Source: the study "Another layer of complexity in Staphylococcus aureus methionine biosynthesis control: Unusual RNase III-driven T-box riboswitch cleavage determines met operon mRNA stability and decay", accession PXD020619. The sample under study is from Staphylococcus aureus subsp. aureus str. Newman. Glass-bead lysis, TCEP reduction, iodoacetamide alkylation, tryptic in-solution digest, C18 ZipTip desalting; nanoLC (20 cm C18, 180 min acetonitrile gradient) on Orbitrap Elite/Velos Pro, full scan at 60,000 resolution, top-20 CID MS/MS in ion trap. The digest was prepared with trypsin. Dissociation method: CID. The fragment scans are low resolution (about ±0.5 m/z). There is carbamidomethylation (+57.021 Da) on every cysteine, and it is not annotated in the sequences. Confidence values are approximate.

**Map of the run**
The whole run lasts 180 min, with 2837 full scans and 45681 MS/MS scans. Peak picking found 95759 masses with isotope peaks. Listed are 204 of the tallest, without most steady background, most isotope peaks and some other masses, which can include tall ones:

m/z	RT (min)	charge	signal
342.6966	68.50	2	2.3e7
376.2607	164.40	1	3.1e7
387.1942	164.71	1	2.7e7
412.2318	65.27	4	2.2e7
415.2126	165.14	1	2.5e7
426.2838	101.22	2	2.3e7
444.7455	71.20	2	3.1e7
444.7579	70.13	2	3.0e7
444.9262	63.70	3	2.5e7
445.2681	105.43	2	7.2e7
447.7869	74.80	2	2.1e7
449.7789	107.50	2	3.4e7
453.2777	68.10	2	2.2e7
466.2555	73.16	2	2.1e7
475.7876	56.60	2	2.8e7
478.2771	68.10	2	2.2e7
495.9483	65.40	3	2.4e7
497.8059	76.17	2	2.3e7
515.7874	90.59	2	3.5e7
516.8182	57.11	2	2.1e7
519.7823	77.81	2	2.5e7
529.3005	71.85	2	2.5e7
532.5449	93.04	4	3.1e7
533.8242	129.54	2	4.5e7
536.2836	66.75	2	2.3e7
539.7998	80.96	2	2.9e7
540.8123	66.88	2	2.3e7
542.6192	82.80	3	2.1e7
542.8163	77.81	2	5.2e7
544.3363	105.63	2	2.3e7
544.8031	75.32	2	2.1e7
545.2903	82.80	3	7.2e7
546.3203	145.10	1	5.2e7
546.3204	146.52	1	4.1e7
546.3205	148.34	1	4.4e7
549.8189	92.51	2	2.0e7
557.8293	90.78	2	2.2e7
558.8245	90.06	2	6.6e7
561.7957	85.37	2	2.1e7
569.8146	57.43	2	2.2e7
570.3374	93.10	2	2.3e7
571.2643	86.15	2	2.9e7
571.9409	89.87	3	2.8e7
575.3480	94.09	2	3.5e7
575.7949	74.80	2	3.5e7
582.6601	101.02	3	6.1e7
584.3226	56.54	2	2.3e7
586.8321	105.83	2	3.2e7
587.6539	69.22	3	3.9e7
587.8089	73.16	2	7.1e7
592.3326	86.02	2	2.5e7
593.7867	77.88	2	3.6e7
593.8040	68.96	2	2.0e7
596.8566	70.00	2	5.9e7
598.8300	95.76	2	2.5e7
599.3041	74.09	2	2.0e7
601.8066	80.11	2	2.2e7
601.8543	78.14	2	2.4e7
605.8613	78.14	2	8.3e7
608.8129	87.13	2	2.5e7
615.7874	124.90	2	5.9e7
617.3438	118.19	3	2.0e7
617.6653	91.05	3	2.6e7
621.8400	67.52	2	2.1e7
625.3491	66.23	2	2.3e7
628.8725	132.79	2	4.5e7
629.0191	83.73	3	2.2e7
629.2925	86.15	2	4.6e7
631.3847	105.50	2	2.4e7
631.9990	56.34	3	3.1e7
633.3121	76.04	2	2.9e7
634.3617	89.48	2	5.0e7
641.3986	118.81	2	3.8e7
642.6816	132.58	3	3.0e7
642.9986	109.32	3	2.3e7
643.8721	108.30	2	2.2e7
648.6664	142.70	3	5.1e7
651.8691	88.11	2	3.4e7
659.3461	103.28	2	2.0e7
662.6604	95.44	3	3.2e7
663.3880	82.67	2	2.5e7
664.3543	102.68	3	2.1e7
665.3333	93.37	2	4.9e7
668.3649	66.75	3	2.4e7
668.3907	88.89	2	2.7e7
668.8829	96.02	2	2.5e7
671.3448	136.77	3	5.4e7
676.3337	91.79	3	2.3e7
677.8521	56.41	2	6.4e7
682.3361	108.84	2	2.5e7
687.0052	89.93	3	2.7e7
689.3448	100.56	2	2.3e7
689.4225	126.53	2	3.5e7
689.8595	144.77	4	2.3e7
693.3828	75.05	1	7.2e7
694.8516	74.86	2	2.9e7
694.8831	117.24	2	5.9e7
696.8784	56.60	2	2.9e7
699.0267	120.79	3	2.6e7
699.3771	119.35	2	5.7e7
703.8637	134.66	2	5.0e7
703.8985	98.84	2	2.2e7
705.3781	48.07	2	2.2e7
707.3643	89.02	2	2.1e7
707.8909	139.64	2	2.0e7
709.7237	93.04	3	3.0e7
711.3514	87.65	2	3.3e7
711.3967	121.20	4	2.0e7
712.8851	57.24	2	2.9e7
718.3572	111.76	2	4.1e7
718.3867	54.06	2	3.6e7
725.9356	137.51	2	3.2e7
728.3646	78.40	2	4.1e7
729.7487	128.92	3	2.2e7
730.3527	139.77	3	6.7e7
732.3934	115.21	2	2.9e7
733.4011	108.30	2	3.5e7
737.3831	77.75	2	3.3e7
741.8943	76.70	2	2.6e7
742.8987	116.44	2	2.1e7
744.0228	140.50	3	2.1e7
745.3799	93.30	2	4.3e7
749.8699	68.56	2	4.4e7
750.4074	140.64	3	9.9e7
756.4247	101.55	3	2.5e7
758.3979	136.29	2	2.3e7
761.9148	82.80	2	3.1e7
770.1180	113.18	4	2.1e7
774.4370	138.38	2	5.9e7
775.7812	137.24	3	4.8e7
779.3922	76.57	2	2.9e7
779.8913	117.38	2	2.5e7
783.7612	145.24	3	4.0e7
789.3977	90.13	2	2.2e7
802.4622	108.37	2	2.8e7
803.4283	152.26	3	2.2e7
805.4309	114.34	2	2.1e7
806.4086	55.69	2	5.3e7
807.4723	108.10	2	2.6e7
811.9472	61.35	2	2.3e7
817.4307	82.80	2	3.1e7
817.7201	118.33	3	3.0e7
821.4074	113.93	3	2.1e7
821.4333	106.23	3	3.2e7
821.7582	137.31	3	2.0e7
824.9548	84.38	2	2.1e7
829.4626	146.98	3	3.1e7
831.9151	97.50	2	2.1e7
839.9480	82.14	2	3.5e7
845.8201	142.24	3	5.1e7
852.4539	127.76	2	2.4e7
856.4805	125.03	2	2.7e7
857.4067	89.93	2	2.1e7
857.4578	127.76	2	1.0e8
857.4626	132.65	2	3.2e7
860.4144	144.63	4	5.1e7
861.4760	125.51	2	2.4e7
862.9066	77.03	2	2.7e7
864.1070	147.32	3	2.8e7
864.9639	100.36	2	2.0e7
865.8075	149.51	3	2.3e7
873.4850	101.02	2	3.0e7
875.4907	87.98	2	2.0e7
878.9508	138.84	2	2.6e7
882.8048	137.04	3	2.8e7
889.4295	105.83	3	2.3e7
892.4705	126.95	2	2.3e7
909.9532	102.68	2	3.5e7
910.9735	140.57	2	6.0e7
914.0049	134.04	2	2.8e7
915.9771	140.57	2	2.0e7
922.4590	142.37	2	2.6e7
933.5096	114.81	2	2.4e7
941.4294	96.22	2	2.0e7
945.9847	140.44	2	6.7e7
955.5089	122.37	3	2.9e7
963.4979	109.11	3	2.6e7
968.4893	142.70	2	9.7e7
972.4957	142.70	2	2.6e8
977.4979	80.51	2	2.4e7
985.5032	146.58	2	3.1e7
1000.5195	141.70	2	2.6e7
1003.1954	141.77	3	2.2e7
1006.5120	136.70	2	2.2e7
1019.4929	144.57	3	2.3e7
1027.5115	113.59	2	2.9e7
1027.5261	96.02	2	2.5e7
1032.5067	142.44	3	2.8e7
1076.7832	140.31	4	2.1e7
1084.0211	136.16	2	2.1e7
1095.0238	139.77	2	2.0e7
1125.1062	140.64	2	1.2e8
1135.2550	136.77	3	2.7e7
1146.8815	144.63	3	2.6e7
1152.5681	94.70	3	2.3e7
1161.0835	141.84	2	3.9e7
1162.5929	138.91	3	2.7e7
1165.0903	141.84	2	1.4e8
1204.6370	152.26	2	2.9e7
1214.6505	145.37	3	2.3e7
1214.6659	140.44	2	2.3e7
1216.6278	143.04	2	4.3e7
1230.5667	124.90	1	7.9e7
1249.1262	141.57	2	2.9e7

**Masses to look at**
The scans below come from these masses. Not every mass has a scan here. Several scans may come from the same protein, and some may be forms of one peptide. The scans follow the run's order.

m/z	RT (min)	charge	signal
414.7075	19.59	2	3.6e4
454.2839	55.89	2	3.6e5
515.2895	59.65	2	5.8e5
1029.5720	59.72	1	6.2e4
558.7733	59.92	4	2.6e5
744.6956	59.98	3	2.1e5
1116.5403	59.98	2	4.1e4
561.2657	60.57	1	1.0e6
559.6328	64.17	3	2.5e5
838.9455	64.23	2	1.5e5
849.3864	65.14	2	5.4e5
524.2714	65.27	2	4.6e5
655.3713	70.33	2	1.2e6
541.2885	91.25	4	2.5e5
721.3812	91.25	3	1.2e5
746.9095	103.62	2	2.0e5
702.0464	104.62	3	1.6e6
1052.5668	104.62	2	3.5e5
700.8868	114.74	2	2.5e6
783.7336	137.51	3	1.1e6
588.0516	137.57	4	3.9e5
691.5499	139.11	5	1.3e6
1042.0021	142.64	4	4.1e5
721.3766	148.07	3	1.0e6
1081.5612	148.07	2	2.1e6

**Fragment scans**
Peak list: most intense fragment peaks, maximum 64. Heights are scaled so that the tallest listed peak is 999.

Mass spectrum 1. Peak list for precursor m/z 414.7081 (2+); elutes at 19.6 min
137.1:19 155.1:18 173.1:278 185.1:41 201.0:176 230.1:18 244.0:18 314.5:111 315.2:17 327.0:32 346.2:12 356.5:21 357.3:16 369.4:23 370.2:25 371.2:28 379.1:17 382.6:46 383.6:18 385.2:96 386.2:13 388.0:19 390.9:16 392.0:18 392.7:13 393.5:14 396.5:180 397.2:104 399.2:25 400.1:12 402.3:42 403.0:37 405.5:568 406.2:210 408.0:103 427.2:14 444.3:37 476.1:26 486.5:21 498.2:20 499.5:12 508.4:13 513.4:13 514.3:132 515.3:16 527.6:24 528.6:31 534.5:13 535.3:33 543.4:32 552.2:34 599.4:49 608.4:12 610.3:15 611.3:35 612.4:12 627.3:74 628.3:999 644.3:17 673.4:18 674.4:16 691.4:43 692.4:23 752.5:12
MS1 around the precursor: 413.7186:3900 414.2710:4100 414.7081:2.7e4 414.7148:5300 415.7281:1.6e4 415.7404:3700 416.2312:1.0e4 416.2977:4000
Proposed peptides:
#1 SLNEAER[Label:13C(6)15N(4)]	confident, 99%
Protein: Septation ring formation regulator EzrA (ezrA, A6QHQ1)
Peak identities: a2+ at 173.1 | y1+ at 185.1 | b2+ at 201.0 | y2+ or y5++ at 314.5 | y6++ at 371.2 | y3+ at 385.2 | y3+ M+1 at 386.2 | parent-H2O++ at 405.5 | b4+ at 444.3 | y4+ at 514.3 | y5-NH3+ at 611.3 | y5-NH3+ M+1 at 612.4 | b6-NH3+ at 627.3 | y5+ at 628.3

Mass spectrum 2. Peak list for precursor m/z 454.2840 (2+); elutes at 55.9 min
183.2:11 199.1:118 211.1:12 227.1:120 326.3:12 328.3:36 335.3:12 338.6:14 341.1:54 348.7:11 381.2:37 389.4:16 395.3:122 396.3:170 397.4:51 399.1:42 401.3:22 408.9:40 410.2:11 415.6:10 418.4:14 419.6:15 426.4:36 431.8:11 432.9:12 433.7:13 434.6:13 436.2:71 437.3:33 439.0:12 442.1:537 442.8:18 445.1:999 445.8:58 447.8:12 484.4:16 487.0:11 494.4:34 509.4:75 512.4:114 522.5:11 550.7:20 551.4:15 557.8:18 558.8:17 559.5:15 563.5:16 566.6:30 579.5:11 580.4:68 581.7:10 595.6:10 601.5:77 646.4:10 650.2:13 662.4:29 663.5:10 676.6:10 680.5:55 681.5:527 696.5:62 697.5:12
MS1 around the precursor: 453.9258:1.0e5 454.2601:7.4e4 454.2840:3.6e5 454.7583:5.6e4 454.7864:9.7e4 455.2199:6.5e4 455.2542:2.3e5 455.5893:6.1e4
Proposed peptides:
#1 LITALPNR[Label:13C(6)15N(4)]	confident, 99%
Protein: Thiol-disulphide oxidoreductase, DCC family protein (NWMN_2044, A0A0H3K9P4)
Peak identities: a2+ at 199.1 | b2+ at 227.1 | b3+ at 328.3 | b4-H2O+ at 381.2 | y3+ at 396.3 | y3+ M+1 at 397.4 | parent-H2O++ at 445.1 | b5-H2O+ at 494.4 | y4+ at 509.4 | b5+ at 512.4 | y5+ at 580.4 | y6+ at 681.5

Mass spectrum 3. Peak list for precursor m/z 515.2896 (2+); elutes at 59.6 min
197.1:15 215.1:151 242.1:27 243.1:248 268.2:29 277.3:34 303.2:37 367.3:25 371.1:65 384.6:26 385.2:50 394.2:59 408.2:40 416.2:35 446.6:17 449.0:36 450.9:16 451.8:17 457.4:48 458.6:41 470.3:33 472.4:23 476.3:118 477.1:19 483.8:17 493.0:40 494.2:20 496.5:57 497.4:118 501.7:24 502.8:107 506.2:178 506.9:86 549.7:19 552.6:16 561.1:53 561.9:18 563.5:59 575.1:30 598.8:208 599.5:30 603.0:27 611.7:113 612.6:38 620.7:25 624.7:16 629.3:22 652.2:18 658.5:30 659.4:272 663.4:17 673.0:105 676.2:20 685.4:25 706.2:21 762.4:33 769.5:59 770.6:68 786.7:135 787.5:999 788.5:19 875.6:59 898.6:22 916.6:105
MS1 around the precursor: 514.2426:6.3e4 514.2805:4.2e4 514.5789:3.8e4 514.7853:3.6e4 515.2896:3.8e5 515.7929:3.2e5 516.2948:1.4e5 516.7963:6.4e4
Proposed peptides:
#1 LEQYEVLK[Label:13C(6)15N(2)]	confident, 99%
Protein: Septation ring formation regulator EzrA (ezrA, A6QHQ1)
Peak identities: a2+ at 215.1 | b2+ at 243.1 | y2+ at 268.2 | y3+ at 367.3 | b3+ at 371.1 | y4+ at 496.5 | y5+ at 659.4 | b5+ at 663.4 | b6+ at 762.4 | y6-H2O+ at 769.5 | y6-NH3+ at 770.6 | y6+ at 787.5 | y6+ M+1 at 788.5 | b7+ at 875.6 | y7-H2O+ at 898.6 | y7+ at 916.6

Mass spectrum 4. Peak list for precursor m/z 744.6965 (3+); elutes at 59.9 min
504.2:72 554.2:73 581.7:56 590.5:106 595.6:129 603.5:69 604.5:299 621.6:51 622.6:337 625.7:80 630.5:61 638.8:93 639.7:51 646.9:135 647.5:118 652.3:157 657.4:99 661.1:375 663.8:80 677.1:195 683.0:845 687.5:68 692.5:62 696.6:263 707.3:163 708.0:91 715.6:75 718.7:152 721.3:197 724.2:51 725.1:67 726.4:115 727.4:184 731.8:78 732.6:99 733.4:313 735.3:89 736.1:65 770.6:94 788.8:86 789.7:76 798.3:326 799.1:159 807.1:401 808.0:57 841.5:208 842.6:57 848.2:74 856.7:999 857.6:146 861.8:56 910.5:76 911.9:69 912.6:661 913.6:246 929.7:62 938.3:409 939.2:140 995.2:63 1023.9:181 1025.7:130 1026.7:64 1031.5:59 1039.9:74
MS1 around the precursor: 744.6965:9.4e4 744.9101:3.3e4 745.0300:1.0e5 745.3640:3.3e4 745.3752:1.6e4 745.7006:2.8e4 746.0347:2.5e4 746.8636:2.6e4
Proposed peptides:
#1 ADGNYVQAHNHIAALNEQMK[Label:13C(6)15N(2)]	confident, 99%
Protein: Septation ring formation regulator EzrA (ezrA, A6QHQ1)
Peak identities: b11-H2O++ at 595.6 | b11++ at 604.5 | y11++ at 638.8 | y5+ at 657.4 | b12++ at 661.1 | y18+++ at 683.0 | b13++ at 696.6 | y12++ at 707.3 | y19+++ at 721.3 | y6+ at 770.6 | b15++ at 788.8 | y14++ at 807.1 | y7+ at 841.5 | y7+ M+1 at 842.6 | y15++ at 856.7 | y8+ at 912.6 | y8+ M+1 at 913.6 | y16++ at 938.3 | y17++ at 995.2 | y18++ at 1023.9 | y9+ at 1025.7 | y9+ M+1 at 1026.7

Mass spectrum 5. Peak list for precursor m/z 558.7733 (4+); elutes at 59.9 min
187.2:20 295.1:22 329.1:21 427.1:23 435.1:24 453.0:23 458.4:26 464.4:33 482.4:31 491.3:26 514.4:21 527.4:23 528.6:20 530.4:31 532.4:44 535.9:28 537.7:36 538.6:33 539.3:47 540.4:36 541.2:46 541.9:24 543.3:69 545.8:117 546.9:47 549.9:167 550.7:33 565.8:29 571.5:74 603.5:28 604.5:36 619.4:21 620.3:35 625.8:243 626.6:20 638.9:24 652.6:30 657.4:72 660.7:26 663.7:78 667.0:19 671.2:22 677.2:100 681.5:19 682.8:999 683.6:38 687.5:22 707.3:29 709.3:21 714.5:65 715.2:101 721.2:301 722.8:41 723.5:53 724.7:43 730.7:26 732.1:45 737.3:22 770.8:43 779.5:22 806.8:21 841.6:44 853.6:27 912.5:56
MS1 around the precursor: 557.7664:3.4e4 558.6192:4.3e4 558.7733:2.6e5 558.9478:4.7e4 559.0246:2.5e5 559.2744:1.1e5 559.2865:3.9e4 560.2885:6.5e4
The same neutral mass as scan 4, in a different charge state and at about the same time. Recurring here: that scan's y5+, y7+, y8+, y11++, y18+++ and y19+++.
Proposed peptides:
#1 ADGNYVQAHNHIAALNEQMK[Label:13C(6)15N(2)]	confident, 99%
Protein: Septation ring formation regulator EzrA (ezrA, A6QHQ1)
Peak identities: b2+ at 187.2 | y4+ at 543.3 | b6+ at 620.3 | y16+++ at 625.8 | y11++ at 638.9 | y5+ at 657.4 | y18-NH3+++ or y18-H2O+++ at 677.2 | y18+++ at 682.8 | y19-H2O+++ at 715.2 | y19+++ at 721.2 | y7+ at 841.6 | y8+ at 912.5

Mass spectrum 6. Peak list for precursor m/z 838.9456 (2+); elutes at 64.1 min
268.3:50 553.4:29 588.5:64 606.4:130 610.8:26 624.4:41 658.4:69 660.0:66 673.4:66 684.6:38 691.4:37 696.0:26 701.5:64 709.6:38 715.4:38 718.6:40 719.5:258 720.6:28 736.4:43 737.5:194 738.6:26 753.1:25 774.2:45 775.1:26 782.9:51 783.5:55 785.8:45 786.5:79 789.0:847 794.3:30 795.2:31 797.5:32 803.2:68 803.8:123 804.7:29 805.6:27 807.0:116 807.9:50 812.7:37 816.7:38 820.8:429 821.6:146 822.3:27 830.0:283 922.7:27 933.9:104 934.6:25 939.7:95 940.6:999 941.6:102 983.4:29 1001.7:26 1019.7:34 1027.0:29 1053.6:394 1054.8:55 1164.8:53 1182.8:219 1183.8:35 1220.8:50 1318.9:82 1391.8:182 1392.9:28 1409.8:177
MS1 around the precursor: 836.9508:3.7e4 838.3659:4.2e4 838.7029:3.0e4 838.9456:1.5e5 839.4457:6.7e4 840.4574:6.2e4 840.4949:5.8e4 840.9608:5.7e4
Proposed peptides:
#1 ETQK[Label:13C(6)15N(2)]ELPGQFQDLK[Label:13C(6)15N(2)]	confident, 99%
Protein: Septation ring formation regulator EzrA (ezrA, A6QHQ1)
Peak identities: y2+ at 268.3 | b5-H2O+ at 606.4 | b5+ at 624.4 | y5+ at 658.4 | y11++ at 660.0 | a6+ at 709.6 | b6-H2O+ at 719.5 | b6+ at 737.5 | b6+ M+1 at 738.6 | y6+ at 786.5 | b7-H2O+ at 816.7 | parent-H2O++ at 830.0 | y8+ at 940.6 | y8+ M+1 at 941.6 | b9-H2O+ at 1001.7 | b9+ at 1019.7 | y9+ at 1053.6 | y9+ M+1 at 1054.8 | y10-H2O+ at 1164.8 | y10+ at 1182.8 | y10+ M+1 at 1183.8 | y11+ at 1318.9 | b12-H2O+ at 1391.8 | b12+ at 1409.8

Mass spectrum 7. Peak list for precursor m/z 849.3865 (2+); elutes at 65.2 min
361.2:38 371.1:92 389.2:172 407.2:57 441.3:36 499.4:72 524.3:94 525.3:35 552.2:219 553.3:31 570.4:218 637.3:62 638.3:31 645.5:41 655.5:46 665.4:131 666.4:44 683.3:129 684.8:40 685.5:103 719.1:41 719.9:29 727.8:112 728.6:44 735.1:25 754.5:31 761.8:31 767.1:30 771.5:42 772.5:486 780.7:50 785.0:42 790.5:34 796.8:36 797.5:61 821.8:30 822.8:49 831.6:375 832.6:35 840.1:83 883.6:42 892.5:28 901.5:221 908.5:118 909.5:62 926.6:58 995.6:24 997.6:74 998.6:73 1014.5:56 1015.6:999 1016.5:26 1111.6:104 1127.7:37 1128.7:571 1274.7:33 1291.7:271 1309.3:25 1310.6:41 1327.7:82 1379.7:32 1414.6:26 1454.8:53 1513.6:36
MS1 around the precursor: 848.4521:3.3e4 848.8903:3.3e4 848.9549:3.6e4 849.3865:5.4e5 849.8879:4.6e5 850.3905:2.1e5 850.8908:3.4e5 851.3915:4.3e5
Proposed peptides:
#1 ENYYINESDAQSVR[Label:13C(6)15N(4)]	confident, 99%
Protein: Septation ring formation regulator EzrA (ezrA, A6QHQ1)
Peak identities: y3+ at 371.1 | b3-H2O+ at 389.2 | b3+ at 407.2 | y4+ at 499.4 | b4-H2O+ at 552.2 | b4+ or y5+ at 570.4 | a5+ at 655.5 | b5-H2O+ at 665.4 | b5+ at 683.3 | y6+ at 685.5 | y12++ at 727.8 | y7-H2O+ at 754.5 | y7+ at 772.5 | y13++ at 785.0 | b6+ at 797.5 | y8-H2O+ at 883.6 | y8+ at 901.5 | b7-H2O+ at 908.5 | b7+ at 926.6 | b8-H2O+ at 995.6 | y9-H2O+ at 997.6 | y9+ at 1015.6 | y9+ M+1 at 1016.5 | b9-NH3+ or y10-NH3+ at 1111.6 | y10+ at 1128.7 | y11-NH3+ at 1274.7 | y11+ at 1291.7 | b11-NH3+ at 1310.6 | b11+ at 1327.7 | b12+ at 1414.6 | y12+ at 1454.8 | b13+ at 1513.6

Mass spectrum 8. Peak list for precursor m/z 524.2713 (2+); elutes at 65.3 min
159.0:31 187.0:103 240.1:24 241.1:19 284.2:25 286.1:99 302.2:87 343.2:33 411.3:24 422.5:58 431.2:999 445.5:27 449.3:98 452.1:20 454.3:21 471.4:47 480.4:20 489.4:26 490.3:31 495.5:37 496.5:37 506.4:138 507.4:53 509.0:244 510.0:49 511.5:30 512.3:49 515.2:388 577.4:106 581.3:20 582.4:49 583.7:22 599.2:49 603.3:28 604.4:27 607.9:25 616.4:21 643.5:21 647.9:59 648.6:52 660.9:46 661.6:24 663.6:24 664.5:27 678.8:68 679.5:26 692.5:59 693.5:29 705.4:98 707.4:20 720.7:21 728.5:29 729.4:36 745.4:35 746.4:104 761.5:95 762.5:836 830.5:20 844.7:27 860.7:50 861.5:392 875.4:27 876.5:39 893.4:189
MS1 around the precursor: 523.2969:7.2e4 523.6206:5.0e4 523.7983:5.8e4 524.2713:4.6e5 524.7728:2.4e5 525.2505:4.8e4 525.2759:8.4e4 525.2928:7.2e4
Proposed peptides:
#1 GEVGQQFFK[Label:13C(6)15N(2)]	confident, 99%
Protein: Thiol-disulphide oxidoreductase, DCC family protein (NWMN_2044, A0A0H3K9P4)
Peak identities: b2+ at 187.0 | y2-H2O+ at 284.2 | b3+ at 286.1 | y2+ at 302.2 | b4+ at 343.2 | y7++ or y3-H2O+ at 431.2 | y3+ at 449.3 | b5+ at 471.4 | parent-H2O++ at 515.2 | y4+ at 577.4 | b6-H2O+ at 581.3 | b6-NH3+ at 582.4 | b6+ at 599.2 | y5+ at 705.4 | b7-NH3+ at 729.4 | y6-NH3+ at 745.4 | b7+ at 746.4 | y6+ at 762.5 | y7+ at 861.5 | b8-H2O+ at 875.4 | b8-NH3+ at 876.5 | b8+ at 893.4

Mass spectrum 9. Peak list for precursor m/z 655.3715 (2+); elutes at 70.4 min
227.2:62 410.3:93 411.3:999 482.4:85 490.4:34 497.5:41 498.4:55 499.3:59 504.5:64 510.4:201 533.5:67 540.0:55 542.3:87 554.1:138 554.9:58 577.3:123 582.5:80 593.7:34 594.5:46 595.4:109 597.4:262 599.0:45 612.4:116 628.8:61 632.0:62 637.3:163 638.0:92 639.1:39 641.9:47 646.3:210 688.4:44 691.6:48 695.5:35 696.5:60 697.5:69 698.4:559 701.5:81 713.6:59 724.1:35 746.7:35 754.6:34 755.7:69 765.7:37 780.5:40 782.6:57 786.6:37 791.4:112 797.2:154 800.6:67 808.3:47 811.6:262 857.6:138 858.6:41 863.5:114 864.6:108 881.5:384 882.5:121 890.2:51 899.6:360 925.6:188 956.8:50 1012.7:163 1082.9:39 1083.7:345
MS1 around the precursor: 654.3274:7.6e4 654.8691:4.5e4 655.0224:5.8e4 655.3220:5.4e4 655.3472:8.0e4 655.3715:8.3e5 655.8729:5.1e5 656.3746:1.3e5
Proposed peptides:
#1 LLASNLTSVPER[Label:13C(6)15N(4)]	confident, 99%
Protein: Septation ring formation regulator EzrA (ezrA, A6QHQ1)
Peak identities: b2+ at 227.2 | y3+ at 411.3 | b5-NH3+ at 482.4 | b5+ at 499.3 | y4+ at 510.4 | y10++ at 542.3 | b6-H2O+ at 594.5 | b6-NH3+ at 595.4 | y5+ at 597.4 | y11++ at 599.0 | b6+ at 612.4 | parent-H2O++ at 646.3 | b7-H2O+ at 695.5 | b7-NH3+ at 696.5 | y6+ at 698.4 | b7+ at 713.6 | b8-H2O+ at 782.6 | b8+ at 800.6 | y7+ at 811.6 | b9-H2O+ at 881.5 | b9+ at 899.6 | y8+ at 925.6 | y9+ at 1012.7 | y10+ at 1083.7

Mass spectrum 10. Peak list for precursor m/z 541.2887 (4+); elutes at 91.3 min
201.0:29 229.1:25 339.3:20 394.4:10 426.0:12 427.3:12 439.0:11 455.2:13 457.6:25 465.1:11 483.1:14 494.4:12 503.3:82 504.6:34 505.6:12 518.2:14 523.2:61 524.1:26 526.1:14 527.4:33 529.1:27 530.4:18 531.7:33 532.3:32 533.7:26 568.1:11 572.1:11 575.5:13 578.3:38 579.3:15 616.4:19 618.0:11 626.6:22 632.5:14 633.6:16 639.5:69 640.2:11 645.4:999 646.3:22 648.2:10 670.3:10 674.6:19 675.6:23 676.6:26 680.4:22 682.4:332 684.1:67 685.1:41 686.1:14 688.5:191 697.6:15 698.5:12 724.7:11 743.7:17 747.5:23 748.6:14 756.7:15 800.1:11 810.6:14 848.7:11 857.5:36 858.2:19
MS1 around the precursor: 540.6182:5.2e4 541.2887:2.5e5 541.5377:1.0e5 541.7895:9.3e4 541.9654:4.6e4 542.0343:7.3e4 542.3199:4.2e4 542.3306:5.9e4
Proposed peptides:
#1 VEGYDLDHVK[Label:13C(6)15N(2)]VDSTLQSLK[Label:13C(6)15N(2)]	confident, 99%
Protein: Septation ring formation regulator EzrA (ezrA, A6QHQ1)
Peak identities: a2+ at 201.0 | b2+ at 229.1 | y5-H2O+ at 578.3 | y5-H2O+ M+1 at 579.3 | y17+++ at 645.4 | y6-NH3+ at 680.4 | y18-H2O+++ at 682.4 | y18+++ at 688.5 | y15++ at 857.5

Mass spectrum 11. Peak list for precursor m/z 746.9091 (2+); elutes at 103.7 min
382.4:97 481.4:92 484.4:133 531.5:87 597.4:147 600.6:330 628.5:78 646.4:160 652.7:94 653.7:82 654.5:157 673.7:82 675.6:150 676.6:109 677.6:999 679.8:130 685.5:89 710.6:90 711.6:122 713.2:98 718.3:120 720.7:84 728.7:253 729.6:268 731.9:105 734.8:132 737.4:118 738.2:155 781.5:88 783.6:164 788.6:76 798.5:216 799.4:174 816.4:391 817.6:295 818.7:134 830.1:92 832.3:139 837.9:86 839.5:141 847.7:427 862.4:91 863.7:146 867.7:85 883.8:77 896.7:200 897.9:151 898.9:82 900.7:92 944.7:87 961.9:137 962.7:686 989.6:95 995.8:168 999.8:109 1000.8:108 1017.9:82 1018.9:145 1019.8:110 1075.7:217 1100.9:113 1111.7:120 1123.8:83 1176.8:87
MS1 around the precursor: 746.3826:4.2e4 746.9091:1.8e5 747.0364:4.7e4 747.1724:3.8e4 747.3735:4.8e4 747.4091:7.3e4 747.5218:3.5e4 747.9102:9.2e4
Proposed peptides:
#1 NSDTLDGLPVVNLK[Label:13C(6)15N(2)]	confident, 99%
Protein: Phage head protein (NWMN_1019, A0A0H3K861)
Peak identities: y3+ at 382.4 | y4+ at 481.4 | b5+ at 531.5 | b6-H2O+ at 628.5 | b6+ at 646.4 | y6+ at 677.6 | b7-H2O+ at 685.5 | parent-H2O++ at 738.2 | a8+ at 788.6 | b8-H2O+ at 798.5 | b8+ at 816.4 | y8+ at 847.7 | y9+ at 962.7 | y10+ at 1075.7 | b11+ at 1111.7 | y11+ at 1176.8

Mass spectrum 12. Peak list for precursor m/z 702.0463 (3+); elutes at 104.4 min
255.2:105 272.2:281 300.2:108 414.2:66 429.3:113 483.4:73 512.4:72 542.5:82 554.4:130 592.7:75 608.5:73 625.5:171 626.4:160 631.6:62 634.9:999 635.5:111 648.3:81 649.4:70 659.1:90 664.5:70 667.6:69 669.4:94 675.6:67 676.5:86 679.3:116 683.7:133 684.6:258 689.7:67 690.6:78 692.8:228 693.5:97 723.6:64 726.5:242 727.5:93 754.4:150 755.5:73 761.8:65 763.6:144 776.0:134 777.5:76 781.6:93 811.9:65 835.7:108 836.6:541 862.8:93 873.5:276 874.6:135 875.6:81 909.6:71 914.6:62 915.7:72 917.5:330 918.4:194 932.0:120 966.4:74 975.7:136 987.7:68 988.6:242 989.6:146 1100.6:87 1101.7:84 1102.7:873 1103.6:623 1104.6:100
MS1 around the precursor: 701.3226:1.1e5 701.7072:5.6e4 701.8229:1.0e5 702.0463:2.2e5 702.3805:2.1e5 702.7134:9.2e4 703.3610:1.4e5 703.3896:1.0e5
Proposed peptides:
#1 K[Label:13C(6)15N(2)]NEIETLPFDQNLAQLSK[Label:13C(6)15N(2)]	confident, 99%
Protein: Septation ring formation regulator EzrA (ezrA, A6QHQ1)
Peak identities: y4+ at 483.4 | y5+ at 554.4 | y11++ at 634.9 | y7-H2O+ at 763.6 | b13++ at 776.0 | y7+ at 781.6 | b7+ at 836.6 | y8+ at 909.6 | b16++ at 932.0 | b17++ or y17-H2O++ at 975.7

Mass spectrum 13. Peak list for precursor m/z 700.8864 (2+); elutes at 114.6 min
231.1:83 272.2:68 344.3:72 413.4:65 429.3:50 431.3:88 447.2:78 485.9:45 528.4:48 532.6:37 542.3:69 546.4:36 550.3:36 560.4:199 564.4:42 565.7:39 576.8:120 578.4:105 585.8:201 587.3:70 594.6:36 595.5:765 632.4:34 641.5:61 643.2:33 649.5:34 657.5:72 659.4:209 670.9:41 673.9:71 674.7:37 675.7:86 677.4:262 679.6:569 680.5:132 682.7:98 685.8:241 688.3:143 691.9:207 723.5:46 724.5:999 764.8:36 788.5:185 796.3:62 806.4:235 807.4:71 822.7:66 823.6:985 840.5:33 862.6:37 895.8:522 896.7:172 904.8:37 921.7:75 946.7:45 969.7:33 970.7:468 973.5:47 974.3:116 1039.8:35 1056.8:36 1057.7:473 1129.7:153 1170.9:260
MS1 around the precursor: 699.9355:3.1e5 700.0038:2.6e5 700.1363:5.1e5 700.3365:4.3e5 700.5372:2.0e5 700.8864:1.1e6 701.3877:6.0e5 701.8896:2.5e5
Proposed peptides:
#1 TELSFVEPLISR[Label:13C(6)15N(4)]	confident, 99%
Protein: Septation ring formation regulator EzrA (ezrA, A6QHQ1)
Peak identities: b2+ at 231.1 | y2+ at 272.2 | b3+ at 344.3 | b4-H2O+ at 413.4 | b4+ at 431.3 | y8++ at 485.9 | a5+ at 550.3 | b5-H2O+ at 560.4 | b5+ or y5-NH3+ at 578.4 | y10++ at 585.8 | y5+ at 595.5 | a6+ at 649.5 | b6-H2O+ at 659.4 | b6+ at 677.4 | parent-H2O++ at 691.9 | y6+ at 724.5 | b7-H2O+ at 788.5 | b7+ at 806.4 | b7+ M+1 at 807.4 | y7+ at 823.6 | y8+ at 970.7 | y9-H2O+ at 1039.8 | y9+ at 1057.7 | b10+ at 1129.7 | y10+ at 1170.9

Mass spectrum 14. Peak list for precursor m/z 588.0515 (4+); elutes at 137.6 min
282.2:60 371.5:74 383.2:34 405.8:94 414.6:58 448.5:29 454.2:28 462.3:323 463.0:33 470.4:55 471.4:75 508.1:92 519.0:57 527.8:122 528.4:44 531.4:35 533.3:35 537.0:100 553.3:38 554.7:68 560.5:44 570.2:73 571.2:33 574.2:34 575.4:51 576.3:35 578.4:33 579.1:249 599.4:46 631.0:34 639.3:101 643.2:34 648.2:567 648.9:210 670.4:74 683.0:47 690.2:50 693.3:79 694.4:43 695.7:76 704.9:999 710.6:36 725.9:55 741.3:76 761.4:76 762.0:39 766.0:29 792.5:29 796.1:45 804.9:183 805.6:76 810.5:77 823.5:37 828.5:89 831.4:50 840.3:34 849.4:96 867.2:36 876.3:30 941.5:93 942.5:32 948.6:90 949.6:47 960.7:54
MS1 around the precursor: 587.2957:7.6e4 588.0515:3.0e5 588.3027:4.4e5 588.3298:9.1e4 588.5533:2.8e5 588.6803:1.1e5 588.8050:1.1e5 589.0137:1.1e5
Proposed peptides:
#1 HQFGEAASLLETEIEK[Label:13C(6)15N(2)]FEPR[Label:13C(6)15N(4)]	confident, 99%
Protein: Septation ring formation regulator EzrA (ezrA, A6QHQ1)
Peak identities: y2+ at 282.2 | b9-H2O++ at 462.3 | y12+++ at 508.1 | b10++ at 527.8 | b5+ at 599.4 | y10-H2O++ at 639.3 | y10++ at 648.2 | b6+ at 670.4 | y11++ at 704.9 | b7+ at 741.3 | y13++ at 804.9 | y6+ at 823.5 | b8+ or b15++ at 828.5 | b9+ at 941.5 | b9+ M+1 at 942.5

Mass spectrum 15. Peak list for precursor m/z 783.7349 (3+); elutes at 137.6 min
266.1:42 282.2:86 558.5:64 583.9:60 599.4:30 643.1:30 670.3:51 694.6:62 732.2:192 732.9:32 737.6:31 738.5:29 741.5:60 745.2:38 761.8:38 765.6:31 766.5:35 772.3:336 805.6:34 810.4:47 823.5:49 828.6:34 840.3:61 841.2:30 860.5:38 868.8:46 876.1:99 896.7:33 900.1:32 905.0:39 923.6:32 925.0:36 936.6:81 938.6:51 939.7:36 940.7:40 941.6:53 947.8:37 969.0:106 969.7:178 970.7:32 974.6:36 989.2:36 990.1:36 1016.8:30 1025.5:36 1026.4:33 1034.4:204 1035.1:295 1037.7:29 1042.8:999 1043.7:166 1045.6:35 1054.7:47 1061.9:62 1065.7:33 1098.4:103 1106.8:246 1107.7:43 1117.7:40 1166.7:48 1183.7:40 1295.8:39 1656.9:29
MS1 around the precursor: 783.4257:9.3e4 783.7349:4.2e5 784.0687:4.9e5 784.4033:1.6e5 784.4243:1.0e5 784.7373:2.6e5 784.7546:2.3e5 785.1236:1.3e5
Same neutral mass as scan 14, in a different charge state and at about the same time. Recurring here: scan 14's b5+, b6+, b7+, b9+, y2+ and y6+.
Proposed peptides:
#1 HQFGEAASLLETEIEK[Label:13C(6)15N(2)]FEPR[Label:13C(6)15N(4)]	confident, 99%
Protein: Septation ring formation regulator EzrA (ezrA, A6QHQ1)
Peak identities: b2+ at 266.1 | y2+ at 282.2 | y4+ at 558.5 | b5+ at 599.4 | b12++ at 643.1 | b6+ at 670.3 | y5+ at 694.6 | y19-H2O+++ at 732.2 | b7+ at 741.5 | y12++ at 761.8 | b8-H2O+ at 810.4 | y6+ at 823.5 | y15++ at 876.1 | b16++ at 896.7 | b9-H2O+ at 923.6 | y7+ at 936.6 | y16++ at 940.7 | b9+ at 941.6 | y17++ at 969.0 | y18-NH3++ or b18++ at 1034.4 | y18++ at 1042.8 | b10+ at 1054.7 | y8+ at 1065.7 | y19++ at 1106.8 | y9+ at 1166.7 | b11+ at 1183.7 | y10+ at 1295.8

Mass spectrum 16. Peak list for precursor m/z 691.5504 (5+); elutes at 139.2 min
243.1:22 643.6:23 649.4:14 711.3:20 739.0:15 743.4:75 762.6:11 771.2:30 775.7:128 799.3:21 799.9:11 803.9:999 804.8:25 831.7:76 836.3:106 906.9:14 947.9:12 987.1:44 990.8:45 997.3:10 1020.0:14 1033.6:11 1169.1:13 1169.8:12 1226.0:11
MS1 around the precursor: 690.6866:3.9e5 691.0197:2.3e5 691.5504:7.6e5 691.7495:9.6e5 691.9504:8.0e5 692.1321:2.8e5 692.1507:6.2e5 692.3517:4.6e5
Proposed peptides:
#1 LELEEANDK[Label:13C(6)15N(2)]LANINDK[Label:13C(6)15N(2)]LDDMYDLIEHEVK[Label:13C(6)15N(2)]	probable, 90%
Protein: Septation ring formation regulator EzrA (ezrA, A6QHQ1)
Peak identities: b2+ at 243.1 | y5+ at 649.4 | b7+ at 799.3

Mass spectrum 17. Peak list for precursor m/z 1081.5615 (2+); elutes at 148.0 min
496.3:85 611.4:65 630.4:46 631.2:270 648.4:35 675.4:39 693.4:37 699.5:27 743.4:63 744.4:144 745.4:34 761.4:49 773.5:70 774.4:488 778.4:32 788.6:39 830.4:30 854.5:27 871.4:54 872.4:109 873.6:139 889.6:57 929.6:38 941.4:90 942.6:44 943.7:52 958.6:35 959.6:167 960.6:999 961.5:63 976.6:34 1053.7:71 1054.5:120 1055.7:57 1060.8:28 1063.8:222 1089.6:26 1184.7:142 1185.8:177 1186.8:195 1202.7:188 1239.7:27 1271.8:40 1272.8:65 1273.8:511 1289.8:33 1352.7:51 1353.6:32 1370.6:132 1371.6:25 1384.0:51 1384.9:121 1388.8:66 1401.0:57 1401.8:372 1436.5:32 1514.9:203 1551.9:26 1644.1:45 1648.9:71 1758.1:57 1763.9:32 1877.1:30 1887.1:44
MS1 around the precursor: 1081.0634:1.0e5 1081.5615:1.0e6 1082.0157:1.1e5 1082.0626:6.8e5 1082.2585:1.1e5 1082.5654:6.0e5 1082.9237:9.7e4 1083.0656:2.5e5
Proposed peptides:
#1 QFENEIQSLISVYDDILK[Label:13C(6)15N(2)]	confident, 99%
Protein: Septation ring formation regulator EzrA (ezrA, A6QHQ1)
Peak identities: y4+ at 496.3 | y5+ at 611.4 | b5-H2O+ at 630.4 | b5-NH3+ at 631.2 | b5+ at 648.4 | b6-H2O+ at 743.4 | b6-NH3+ at 744.4 | b6-NH3+ M+1 at 745.4 | b6+ at 761.4 | y6+ at 774.4 | b7-H2O+ at 871.4 | b7-NH3+ at 872.4 | y7+ at 873.6 | b7+ at 889.6 | b8-H2O+ at 958.6 | b8-NH3+ at 959.6 | y8+ at 960.6 | y8+ M+1 at 961.5 | b8+ at 976.6 | b9+ at 1089.6 | b10-H2O+ at 1184.7 | b10-NH3+ at 1185.8 | y10+ at 1186.8 | b10+ at 1202.7 | b11-H2O+ at 1271.8 | b11-NH3+ at 1272.8 | y11+ at 1273.8 | b11+ at 1289.8 | b12-H2O+ at 1370.6 | b12-H2O+ M+1 at 1371.6 | y12-H2O+ at 1384.0 | y12-NH3+ at 1384.9 | b12+ at 1388.8 | y12+ at 1401.8 | y13+ at 1514.9 | b13+ at 1551.9 | y14+ at 1644.1 | b14-H2O+ at 1648.9 | y15+ at 1758.1 | b15-H2O+ at 1763.9 | b16-H2O+ at 1877.1 | y16+ at 1887.1

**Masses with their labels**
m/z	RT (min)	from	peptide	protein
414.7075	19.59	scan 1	SLNEAER[Label:13C(6)15N(4)]	ezrA
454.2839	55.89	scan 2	LITALPNR[Label:13C(6)15N(4)]	Thiol-disulphide oxidoreductase, DCC family protein (A0A0H3K9P4)
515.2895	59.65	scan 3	LEQYEVLK[Label:13C(6)15N(2)]	ezrA
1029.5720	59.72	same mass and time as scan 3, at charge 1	LEQYEVLK[Label:13C(6)15N(2)]	ezrA
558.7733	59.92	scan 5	ADGNYVQAHNHIAALNEQMK[Label:13C(6)15N(2)]	ezrA
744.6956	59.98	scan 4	ADGNYVQAHNHIAALNEQMK[Label:13C(6)15N(2)]	ezrA
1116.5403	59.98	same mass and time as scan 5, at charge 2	ADGNYVQAHNHIAALNEQMK[Label:13C(6)15N(2)]	ezrA
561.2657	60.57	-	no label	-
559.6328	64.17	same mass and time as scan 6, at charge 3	ETQK[Label:13C(6)15N(2)]ELPGQFQDLK[Label:13C(6)15N(2)]	ezrA
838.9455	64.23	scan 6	ETQK[Label:13C(6)15N(2)]ELPGQFQDLK[Label:13C(6)15N(2)]	ezrA
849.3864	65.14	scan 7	ENYYINESDAQSVR[Label:13C(6)15N(4)]	ezrA
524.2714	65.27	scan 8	GEVGQQFFK[Label:13C(6)15N(2)]	Thiol-disulphide oxidoreductase, DCC family protein (A0A0H3K9P4)
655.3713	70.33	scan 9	LLASNLTSVPER[Label:13C(6)15N(4)]	ezrA
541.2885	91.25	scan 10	VEGYDLDHVK[Label:13C(6)15N(2)]VDSTLQSLK[Label:13C(6)15N(2)]	ezrA
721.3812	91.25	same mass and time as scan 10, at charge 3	VEGYDLDHVK[Label:13C(6)15N(2)]VDSTLQSLK[Label:13C(6)15N(2)]	ezrA
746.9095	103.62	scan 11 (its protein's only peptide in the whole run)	NSDTLDGLPVVNLK[Label:13C(6)15N(2)]	Phage head protein (A0A0H3K861) (rests on one peptide)
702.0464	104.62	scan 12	K[Label:13C(6)15N(2)]NEIETLPFDQNLAQLSK[Label:13C(6)15N(2)]	ezrA
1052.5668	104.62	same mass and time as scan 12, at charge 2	K[Label:13C(6)15N(2)]NEIETLPFDQNLAQLSK[Label:13C(6)15N(2)]	ezrA
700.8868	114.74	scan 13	TELSFVEPLISR[Label:13C(6)15N(4)]	ezrA
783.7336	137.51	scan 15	HQFGEAASLLETEIEK[Label:13C(6)15N(2)]FEPR[Label:13C(6)15N(4)]	ezrA
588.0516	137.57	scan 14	HQFGEAASLLETEIEK[Label:13C(6)15N(2)]FEPR[Label:13C(6)15N(4)]	ezrA
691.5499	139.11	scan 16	LELEEANDK[Label:13C(6)15N(2)]LANINDK[Label:13C(6)15N(2)]LDDMYDLIEHEVK[Label:13C(6)15N(2)]	ezrA
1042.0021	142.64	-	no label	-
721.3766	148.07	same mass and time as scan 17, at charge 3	QFENEIQSLISVYDDILK[Label:13C(6)15N(2)]	ezrA
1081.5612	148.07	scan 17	QFENEIQSLISVYDDILK[Label:13C(6)15N(2)]	ezrA

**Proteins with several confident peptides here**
- Scans 1, 3, 4, 5, 6, 7, 9, 10, 12, 13, 14, 15, 16 and 17: 12 peptides of Septation ring formation regulator EzrA (ezrA, A6QHQ1). These scans cover residues 38-55, 161-208, 223-236, 244-303, 338-369, 434-445 and 522-528 of its 564 residues.
- Scans 2 and 8: 2 peptides of Thiol-disulphide oxidoreductase, DCC family protein (NWMN_2044, A0A0H3K9P4). These scans cover residues 36-44 and 73-80 of its 137 residues.